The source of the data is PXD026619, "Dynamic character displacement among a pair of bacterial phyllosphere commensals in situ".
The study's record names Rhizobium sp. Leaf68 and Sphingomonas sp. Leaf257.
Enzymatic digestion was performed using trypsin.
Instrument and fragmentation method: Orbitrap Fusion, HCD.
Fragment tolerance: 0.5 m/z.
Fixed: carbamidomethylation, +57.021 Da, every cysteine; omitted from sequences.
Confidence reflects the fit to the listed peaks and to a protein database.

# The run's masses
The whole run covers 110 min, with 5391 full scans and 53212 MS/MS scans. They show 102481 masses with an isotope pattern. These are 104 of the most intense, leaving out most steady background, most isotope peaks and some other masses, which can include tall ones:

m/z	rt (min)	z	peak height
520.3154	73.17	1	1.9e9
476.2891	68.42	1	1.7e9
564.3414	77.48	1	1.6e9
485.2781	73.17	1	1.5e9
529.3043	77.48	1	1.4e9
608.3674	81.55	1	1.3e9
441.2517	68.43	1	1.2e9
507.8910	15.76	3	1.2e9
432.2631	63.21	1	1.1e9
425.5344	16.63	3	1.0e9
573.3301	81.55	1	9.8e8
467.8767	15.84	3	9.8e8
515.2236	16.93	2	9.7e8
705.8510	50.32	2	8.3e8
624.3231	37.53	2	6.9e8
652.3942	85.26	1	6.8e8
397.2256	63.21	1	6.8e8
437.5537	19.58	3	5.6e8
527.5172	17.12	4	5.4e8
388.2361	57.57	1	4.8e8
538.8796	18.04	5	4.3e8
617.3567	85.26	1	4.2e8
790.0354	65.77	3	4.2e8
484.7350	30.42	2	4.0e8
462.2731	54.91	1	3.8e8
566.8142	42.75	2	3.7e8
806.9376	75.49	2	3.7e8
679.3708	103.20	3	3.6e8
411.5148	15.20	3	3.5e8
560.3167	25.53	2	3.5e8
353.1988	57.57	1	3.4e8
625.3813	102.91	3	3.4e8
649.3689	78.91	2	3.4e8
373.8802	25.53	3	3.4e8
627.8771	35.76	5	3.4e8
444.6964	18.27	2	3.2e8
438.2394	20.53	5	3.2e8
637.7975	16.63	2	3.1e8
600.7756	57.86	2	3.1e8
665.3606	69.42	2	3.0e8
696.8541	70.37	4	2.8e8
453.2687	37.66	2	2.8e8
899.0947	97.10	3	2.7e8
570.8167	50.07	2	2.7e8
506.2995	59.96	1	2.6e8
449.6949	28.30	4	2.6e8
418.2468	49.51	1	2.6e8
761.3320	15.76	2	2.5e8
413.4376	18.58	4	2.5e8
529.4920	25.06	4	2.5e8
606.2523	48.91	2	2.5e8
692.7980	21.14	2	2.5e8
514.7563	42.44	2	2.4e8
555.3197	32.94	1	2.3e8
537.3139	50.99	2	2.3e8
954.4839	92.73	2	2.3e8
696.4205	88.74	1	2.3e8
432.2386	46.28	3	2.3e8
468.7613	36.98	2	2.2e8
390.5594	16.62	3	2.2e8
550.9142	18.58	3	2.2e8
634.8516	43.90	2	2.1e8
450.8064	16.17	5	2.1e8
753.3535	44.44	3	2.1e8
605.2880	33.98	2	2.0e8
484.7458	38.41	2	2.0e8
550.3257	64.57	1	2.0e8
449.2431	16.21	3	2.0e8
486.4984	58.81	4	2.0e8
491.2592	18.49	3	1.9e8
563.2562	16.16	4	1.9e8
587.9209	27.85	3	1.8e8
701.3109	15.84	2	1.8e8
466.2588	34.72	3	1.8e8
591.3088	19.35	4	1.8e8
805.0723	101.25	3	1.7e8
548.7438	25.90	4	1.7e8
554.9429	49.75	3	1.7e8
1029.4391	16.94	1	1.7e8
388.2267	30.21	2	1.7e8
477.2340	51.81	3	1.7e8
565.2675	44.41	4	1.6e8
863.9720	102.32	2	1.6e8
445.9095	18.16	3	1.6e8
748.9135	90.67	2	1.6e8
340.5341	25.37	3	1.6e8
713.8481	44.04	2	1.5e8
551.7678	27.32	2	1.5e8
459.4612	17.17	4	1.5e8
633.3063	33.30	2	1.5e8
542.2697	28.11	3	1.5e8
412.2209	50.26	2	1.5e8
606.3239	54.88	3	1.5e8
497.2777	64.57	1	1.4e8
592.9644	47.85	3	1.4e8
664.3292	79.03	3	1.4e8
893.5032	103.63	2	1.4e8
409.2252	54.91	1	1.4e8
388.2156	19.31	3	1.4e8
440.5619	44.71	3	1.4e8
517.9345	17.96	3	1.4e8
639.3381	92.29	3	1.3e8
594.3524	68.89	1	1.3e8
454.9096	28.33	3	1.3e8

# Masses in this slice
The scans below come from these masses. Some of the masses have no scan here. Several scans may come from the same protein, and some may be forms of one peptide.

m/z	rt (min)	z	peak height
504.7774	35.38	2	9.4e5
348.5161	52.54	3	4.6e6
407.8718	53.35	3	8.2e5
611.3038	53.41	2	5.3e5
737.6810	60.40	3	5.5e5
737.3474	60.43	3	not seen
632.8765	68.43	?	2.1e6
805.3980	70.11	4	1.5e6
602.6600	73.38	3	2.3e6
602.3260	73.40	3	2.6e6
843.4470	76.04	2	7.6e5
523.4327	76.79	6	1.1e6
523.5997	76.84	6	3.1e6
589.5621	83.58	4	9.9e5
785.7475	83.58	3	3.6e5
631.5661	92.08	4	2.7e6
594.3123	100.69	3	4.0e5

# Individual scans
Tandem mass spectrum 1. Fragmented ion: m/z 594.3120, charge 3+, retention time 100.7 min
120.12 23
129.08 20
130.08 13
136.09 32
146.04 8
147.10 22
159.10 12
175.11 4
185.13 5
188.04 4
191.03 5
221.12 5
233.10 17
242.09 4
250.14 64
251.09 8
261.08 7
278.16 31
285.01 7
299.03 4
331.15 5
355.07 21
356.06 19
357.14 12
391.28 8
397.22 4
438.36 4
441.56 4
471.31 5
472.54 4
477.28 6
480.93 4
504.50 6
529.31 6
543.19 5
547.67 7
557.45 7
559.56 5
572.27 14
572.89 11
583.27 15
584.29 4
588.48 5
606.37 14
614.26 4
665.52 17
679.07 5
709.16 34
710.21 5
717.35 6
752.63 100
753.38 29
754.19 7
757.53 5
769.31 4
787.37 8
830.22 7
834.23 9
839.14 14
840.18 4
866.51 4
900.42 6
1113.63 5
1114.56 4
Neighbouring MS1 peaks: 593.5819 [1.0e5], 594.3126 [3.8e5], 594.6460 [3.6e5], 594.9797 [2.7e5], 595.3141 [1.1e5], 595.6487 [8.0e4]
Peptide matches:
1. NYSSWSLRPWLLMK (high)
Annotation:
mz,ion
129.08,y1-H2O
136.09,imm(Y)
147.10,y1
159.10,imm(W)
250.14,a2
278.16,y2 or b2
391.28,y3
572.27,y9^2+
665.52,y10^2+
709.16,y11^2+
752.63,y12^2+ or b12^2+
787.37,y6
834.23,y13^2+

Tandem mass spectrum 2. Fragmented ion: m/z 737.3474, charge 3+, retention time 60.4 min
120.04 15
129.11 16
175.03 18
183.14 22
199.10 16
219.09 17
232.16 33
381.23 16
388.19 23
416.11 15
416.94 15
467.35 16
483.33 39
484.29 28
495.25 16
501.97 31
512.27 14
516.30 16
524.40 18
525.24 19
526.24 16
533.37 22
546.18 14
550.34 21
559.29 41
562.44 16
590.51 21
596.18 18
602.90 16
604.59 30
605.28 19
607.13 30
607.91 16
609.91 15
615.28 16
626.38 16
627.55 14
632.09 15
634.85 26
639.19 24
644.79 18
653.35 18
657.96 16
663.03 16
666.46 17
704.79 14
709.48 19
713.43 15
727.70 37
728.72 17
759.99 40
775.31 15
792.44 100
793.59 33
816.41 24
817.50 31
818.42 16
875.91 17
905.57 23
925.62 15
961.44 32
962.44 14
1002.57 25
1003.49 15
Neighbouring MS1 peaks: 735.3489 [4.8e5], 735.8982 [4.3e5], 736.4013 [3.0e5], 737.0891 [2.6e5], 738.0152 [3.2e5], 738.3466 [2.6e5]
Peptide matches:
1. IHHLNCGTDCPLGGALFDGR (high)
Annotation:
mz,ion
120.04,imm(F)
175.03,y1
232.16,y2
388.19,b3
416.94,b7^2+
467.35,b8^2+
483.33,b4-H2O
501.97,y10^2+
604.59,b10^2+
615.28,b5
653.35,b11^2+
792.44,y8
793.59,y8 isotope
905.57,y9
1002.57,y10
1003.49,y10 isotope

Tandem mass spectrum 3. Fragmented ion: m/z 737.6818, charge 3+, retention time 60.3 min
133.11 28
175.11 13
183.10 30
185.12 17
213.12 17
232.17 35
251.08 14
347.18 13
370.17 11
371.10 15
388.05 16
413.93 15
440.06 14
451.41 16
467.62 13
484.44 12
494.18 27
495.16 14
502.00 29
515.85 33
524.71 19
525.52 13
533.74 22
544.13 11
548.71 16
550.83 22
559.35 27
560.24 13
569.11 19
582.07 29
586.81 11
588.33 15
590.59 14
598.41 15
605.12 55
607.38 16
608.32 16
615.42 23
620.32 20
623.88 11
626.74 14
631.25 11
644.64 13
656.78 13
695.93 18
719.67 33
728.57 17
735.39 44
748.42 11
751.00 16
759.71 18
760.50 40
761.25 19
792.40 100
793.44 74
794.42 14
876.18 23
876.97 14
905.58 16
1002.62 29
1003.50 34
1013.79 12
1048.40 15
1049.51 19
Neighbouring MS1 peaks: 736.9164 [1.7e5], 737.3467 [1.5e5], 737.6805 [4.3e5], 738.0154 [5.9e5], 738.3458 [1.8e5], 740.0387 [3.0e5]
Peptide matches:
1. IHHLNCGTDCPLGGALFDGR via the M+1 peak (high)
Annotation:
mz,ion
175.11,y1
232.17,y2
251.08,b2 or b4^2+
347.18,y3
370.17,b3-H2O
494.18,y4
502.00,y10^2+
524.71,b9^2+
582.07,y11^2+
605.12,b10^2+
607.38,y5
615.42,b5
735.39,y7
792.40,y8
905.58,y9
1002.62,y10
1048.40,b9

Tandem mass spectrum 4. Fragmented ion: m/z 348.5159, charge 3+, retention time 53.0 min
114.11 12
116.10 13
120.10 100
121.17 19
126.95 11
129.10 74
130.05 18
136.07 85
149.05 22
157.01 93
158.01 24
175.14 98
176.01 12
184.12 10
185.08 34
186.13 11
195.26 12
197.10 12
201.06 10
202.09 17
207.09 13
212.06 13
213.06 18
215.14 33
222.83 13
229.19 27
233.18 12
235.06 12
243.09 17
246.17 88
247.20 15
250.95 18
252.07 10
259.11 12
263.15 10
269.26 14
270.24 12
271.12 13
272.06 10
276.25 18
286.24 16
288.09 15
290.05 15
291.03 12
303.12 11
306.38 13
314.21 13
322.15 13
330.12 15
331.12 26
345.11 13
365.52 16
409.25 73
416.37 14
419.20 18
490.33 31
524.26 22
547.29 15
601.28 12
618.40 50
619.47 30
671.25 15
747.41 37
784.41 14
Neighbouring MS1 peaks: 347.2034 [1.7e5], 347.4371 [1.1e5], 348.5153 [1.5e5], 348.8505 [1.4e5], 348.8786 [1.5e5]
Peptide matches: not identified

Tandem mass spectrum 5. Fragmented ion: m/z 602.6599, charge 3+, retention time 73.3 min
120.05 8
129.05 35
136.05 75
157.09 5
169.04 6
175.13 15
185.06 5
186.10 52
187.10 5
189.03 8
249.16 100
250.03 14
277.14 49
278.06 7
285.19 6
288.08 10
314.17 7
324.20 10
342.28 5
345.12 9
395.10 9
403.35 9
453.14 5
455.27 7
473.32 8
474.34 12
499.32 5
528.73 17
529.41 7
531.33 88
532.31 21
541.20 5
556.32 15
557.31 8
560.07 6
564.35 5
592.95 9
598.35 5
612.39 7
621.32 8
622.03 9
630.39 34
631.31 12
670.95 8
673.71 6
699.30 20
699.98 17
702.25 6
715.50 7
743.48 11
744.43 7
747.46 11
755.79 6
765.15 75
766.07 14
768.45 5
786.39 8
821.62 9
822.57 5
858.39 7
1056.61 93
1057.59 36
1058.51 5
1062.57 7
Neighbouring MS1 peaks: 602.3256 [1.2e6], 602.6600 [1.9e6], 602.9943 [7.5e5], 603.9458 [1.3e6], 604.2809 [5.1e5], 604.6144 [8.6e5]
Peptide matches:
1. YLMGVGKPTDIVGAVER via the M+1 peak (high)
Annotation:
mz,ion
136.05,imm(Y)
157.09,y1-H2O
175.13,y1
249.16,a2
277.14,b2
403.35,y3
474.34,y4
528.73,y10^2+
531.33,y5
532.31,y5 isotope
564.35,b5
592.95,y11^2+
621.32,b6
630.39,y6
631.31,y6 isotope
670.95,y13^2+
699.30,y14^2+
743.48,y7
744.43,y7 isotope
765.15,y15^2+
821.62,y16^2+
858.39,y8
1056.61,y10
1057.59,y10 isotope
1062.57,b10

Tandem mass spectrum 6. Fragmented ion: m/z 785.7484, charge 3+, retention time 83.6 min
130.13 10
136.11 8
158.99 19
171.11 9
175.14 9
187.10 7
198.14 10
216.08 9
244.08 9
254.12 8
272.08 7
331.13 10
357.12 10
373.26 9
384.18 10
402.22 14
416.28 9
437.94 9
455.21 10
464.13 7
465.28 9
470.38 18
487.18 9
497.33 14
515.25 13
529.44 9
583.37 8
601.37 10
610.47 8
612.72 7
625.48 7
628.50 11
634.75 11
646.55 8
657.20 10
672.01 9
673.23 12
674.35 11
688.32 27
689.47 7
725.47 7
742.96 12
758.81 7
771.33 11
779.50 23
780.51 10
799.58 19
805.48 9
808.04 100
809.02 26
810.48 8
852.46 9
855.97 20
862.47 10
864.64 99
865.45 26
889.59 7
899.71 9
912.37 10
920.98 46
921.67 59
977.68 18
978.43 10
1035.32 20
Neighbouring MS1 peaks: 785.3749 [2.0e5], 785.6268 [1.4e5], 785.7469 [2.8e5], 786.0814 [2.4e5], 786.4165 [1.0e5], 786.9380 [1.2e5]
Peptide matches:
1. ASGADIILGNTYHLMLRPGAER (high)
Annotation:
mz,ion
136.11,imm(Y)
158.99,b2
175.14,y1
198.14,b3-H2O
216.08,b3
357.12,y3-H2O
384.18,b5-H2O
402.22,b5
497.33,b6-H2O
515.25,b6
529.44,y5
628.50,b7
672.01,y11^2+
779.50,y13^2+ or b15^2+
808.04,y14^2+
864.64,y15^2+
920.98,y16^2+
977.68,y17^2+
1035.32,y18^2+

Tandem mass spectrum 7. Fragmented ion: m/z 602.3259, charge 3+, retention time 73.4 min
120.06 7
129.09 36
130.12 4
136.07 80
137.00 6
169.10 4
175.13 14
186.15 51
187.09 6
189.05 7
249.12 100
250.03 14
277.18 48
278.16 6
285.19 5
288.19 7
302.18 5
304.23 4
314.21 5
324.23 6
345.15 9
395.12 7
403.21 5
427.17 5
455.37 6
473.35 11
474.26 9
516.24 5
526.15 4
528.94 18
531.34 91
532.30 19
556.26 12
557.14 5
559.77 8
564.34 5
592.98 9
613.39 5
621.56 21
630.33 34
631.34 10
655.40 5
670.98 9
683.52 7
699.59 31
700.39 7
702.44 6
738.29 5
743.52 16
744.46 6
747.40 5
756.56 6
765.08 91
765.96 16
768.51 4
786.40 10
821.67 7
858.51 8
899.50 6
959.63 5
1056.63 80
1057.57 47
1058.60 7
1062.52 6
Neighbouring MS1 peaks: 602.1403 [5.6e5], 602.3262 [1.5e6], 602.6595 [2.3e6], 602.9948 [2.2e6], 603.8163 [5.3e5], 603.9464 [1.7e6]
Peptide matches:
1. YLMGVGKPTDIVGAVER (high)
Annotation:
mz,ion
136.07,imm(Y)
175.13,y1
249.12,a2
277.18,b2
304.23,y2
403.21,y3
528.94,y10^2+
531.34,y5
532.30,y5 isotope
564.34,b5
592.98,y11^2+
613.39,y6-NH3
621.56,y12^2+
630.33,y6
631.34,y6 isotope
670.98,y13^2+
699.59,y14^2+
743.52,y7
744.46,y7 isotope
765.08,y15^2+
821.67,y16^2+
858.51,y8
959.63,y9
1056.63,y10
1057.57,y10 isotope
1062.52,b10

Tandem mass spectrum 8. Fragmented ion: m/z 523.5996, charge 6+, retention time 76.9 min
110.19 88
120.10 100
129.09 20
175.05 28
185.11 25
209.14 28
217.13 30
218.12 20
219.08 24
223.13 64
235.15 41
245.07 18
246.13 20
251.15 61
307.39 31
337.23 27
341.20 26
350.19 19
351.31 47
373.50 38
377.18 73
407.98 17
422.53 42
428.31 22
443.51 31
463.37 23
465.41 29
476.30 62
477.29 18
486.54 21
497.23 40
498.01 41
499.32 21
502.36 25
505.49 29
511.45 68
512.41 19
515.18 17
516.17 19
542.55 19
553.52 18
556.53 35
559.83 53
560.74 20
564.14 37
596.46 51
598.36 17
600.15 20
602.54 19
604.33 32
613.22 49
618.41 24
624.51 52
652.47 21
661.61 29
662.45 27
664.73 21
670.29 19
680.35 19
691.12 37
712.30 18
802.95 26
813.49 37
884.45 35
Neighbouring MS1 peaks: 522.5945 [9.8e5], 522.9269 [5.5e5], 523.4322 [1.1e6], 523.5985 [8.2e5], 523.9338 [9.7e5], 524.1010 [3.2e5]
Peptide matches:
1. HIVLTHLDFDHAGGLEDFPHATVHVMAR via the M+1 peak (high)
Annotation:
mz,ion
110.19,imm(H)
120.10,imm(F)
175.05,y1
223.13,a2
246.13,y2
251.15,b2
307.39,y5^2+
350.19,b3
351.31,b6^2+
377.18,y3
407.98,b7^2+
463.37,b4
465.41,b8^2+
476.30,y4
477.29,y4 isotope
505.49,b14^3+
511.45,y9^2+
559.83,y10^2+
564.14,b5
596.46,b10^2+
613.22,y5
624.51,b17^3+
664.73,b11^2+
712.30,y6
813.49,y7
884.45,y8

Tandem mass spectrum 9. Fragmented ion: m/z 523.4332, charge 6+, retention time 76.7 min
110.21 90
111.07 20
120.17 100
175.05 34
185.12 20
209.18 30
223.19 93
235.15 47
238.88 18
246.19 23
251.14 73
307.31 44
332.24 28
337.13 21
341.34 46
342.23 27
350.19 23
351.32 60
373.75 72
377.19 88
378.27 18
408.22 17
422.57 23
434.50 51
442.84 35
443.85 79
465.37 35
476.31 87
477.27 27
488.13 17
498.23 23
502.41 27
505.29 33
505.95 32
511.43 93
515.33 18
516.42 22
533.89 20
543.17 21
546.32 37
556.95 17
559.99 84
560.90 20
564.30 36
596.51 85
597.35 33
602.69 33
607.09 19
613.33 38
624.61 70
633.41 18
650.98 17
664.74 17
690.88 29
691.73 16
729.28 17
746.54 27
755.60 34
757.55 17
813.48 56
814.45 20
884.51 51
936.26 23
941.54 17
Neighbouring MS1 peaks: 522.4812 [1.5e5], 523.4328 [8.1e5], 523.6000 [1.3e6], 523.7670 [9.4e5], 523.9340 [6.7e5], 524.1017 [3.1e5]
Peptide matches:
1. HIVLTHLDFDHAGGLEDFPHATVHVMAR (high)
Annotation:
mz,ion
110.21,imm(H)
120.17,imm(F)
175.05,y1
223.19,a2
238.88,y4^2+
246.19,y2
251.14,b2
307.31,y5^2+
332.24,b3-H2O
350.19,b3
351.32,b6^2+
377.19,y3
378.27,y3 isotope
408.22,b7^2+
465.37,b8^2+
476.31,y4
477.27,y4 isotope
505.29,b14^3+
511.43,y9^2+
543.17,b15^3+
546.32,b5-H2O
564.30,b5
596.51,b10^2+
613.33,y5
624.61,b17^3+
633.41,y11^2+
664.74,b11^2+
690.88,y12^2+
757.55,b14^2+
813.48,y7
884.51,y8
936.26,b17^2+

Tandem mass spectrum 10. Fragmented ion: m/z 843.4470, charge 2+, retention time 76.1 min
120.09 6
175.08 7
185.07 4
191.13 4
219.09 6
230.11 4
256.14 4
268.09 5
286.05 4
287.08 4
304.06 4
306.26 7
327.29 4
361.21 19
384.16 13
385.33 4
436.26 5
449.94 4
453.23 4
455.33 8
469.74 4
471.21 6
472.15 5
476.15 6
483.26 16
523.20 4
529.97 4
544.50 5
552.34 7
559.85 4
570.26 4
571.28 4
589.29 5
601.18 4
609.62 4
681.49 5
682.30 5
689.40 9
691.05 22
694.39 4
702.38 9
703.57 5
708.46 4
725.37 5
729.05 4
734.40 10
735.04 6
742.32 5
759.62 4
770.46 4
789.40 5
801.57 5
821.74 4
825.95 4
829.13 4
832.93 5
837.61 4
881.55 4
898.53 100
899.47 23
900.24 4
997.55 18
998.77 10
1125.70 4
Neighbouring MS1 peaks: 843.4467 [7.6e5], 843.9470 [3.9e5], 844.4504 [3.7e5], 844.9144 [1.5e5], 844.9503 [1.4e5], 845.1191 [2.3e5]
Peptide matches:
1. AFSPTGQVPVLLDGER (medium)
2. AFSPTGQVPVLIDGER (very low)
Annotation under the best match:
mz,ion
120.09,imm(F)
175.08,y1
191.13,a2
219.09,b2
287.08,y2-NH3
304.06,y2
306.26,b3
361.21,y3
476.15,y4
589.29,y5
689.40,b7
691.05,y13^2+
702.38,y6
703.57,y6 isotope
734.40,y14^2+
770.46,b8-H2O
801.57,y7
881.55,y8-NH3
898.53,y8
899.47,y8 isotope
997.55,y9
1125.70,y10

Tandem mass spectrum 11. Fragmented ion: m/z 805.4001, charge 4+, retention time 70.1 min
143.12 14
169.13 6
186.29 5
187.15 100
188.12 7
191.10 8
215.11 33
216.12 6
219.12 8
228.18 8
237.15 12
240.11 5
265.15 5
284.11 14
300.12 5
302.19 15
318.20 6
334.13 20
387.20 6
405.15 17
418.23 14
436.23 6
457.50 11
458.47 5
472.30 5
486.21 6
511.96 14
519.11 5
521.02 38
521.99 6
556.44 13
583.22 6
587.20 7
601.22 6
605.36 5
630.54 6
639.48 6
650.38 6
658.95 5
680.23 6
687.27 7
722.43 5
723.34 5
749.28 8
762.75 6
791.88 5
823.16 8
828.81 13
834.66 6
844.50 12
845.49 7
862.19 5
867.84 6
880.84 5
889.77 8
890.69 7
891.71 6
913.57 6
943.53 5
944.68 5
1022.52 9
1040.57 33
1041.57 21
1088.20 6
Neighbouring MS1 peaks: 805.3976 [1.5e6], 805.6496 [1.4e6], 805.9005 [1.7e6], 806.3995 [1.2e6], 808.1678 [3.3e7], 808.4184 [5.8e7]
Peptide matches: not identified

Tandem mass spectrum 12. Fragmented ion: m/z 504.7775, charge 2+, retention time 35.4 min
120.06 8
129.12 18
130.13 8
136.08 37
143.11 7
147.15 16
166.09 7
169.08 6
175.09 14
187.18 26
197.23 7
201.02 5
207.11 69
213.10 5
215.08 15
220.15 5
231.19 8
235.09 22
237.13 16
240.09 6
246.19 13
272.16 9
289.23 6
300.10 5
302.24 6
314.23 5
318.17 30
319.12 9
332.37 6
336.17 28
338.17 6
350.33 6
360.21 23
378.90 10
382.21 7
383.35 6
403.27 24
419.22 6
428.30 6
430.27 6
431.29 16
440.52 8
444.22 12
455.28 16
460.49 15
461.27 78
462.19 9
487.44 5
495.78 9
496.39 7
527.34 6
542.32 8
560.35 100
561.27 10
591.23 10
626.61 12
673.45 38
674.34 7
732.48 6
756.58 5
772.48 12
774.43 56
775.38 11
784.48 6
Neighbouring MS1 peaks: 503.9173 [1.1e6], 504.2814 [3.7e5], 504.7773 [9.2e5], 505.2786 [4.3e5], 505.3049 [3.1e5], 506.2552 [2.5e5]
Peptide matches:
1. AYTLVTANR (high)
Annotation:
mz,ion
136.08,imm(Y)
175.09,y1
207.11,a2
231.19,y4^2+
235.09,b2
272.16,y2-NH3
289.23,y2
318.17,b3-H2O
336.17,b3
360.21,y3
431.29,b4-H2O
444.22,y4-NH3
461.27,y4
462.19,y4 isotope
495.78,precursor-H2O^2+
542.32,y5-H2O
560.35,y5
561.27,y5 isotope
673.45,y6
674.34,y6 isotope
774.43,y7
775.38,y7 isotope

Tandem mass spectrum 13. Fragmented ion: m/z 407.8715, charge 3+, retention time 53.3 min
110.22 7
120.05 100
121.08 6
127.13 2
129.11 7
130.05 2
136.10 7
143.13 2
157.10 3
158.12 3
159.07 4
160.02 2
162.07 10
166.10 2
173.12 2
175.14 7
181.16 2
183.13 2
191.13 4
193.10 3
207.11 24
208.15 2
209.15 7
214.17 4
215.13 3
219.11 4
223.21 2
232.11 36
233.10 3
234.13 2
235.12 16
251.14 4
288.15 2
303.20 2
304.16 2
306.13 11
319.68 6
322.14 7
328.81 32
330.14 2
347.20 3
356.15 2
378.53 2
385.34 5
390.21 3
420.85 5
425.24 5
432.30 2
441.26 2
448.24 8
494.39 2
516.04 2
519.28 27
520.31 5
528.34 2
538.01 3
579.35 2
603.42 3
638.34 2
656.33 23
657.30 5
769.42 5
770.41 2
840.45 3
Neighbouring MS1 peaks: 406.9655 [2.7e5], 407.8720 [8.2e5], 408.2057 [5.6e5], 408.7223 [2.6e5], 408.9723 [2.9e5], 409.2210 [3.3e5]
Peptide matches:
1. FSFAIHATDGR (high)
Annotation:
mz,ion
110.22,imm(H)
120.05,imm(F)
157.10,y1-H2O
175.14,y1
207.11,a2
214.17,y2-H2O
232.11,y2
235.12,b2
328.81,y6^2+
347.20,y3
385.34,y7^2+
420.85,y8^2+
425.24,a4
448.24,y4
494.39,y9^2+
519.28,y5
520.31,y5 isotope
656.33,y6
657.30,y6 isotope
769.42,y7
770.41,y7 isotope
840.45,y8

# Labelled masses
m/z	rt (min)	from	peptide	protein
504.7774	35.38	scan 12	AYTLVTANR	Glutathione S-transferase family protein (A0A7Y7QTA9)
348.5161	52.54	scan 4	unknown	-
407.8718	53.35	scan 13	FSFAIHATDGR	tgt
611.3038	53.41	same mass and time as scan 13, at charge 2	FSFAIHATDGR	tgt
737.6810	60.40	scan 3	IHHLNCGTDCPLGGALFDGR via the M+1 peak	MBL fold metallo-hydrolase (A0ABU5LM63)
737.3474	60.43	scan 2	IHHLNCGTDCPLGGALFDGR	MBL fold metallo-hydrolase (A0ABU5LM63)
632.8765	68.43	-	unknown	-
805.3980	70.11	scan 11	unknown	-
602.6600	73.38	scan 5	YLMGVGKPTDIVGAVER via the M+1 peak	tgt
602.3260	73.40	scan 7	YLMGVGKPTDIVGAVER	tgt
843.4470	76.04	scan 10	AFSPTGQVPVLLDGER (I or L uncertain)	Glutathione S-transferase family protein (A0A7Y7QTA9)
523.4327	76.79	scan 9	HIVLTHLDFDHAGGLEDFPHATVHVMAR	MBL fold metallo-hydrolase (A0ABU5LM63)
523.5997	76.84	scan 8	HIVLTHLDFDHAGGLEDFPHATVHVMAR via the M+1 peak	MBL fold metallo-hydrolase (A0ABU5LM63)
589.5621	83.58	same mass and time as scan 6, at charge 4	ASGADIILGNTYHLMLRPGAER	tgt
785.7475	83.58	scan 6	ASGADIILGNTYHLMLRPGAER	tgt
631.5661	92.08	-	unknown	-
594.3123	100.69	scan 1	NYSSWSLRPWLLMK	Glutathione S-transferase family protein (A0A7Y7QTA9)

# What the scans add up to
- Scans 1, 10 and 12: 3 peptides of Glutathione S-transferase family protein (HKX05_18725, A0A7Y7QTA9, Sphingomonas sanguinis). These scans cover residues 2-24 and 48-63 of its 227 residues.
- Scans 2, 3, 8 and 9: 2 peptides of MBL fold metallo-hydrolase (N4G62_03160, A0ABU5LM63, Sphingomonas sanguinis). These scans cover residues 3-22 and 101-128 of its 284 residues.
- Scans 5, 6, 7 and 13: 3 peptides of Queuine tRNA-ribosyltransferase (tgt, A0A147J5J9, Sphingomonas sanguinis). These scans cover residues 5-15, 52-73 and 249-265 of its 383 residues.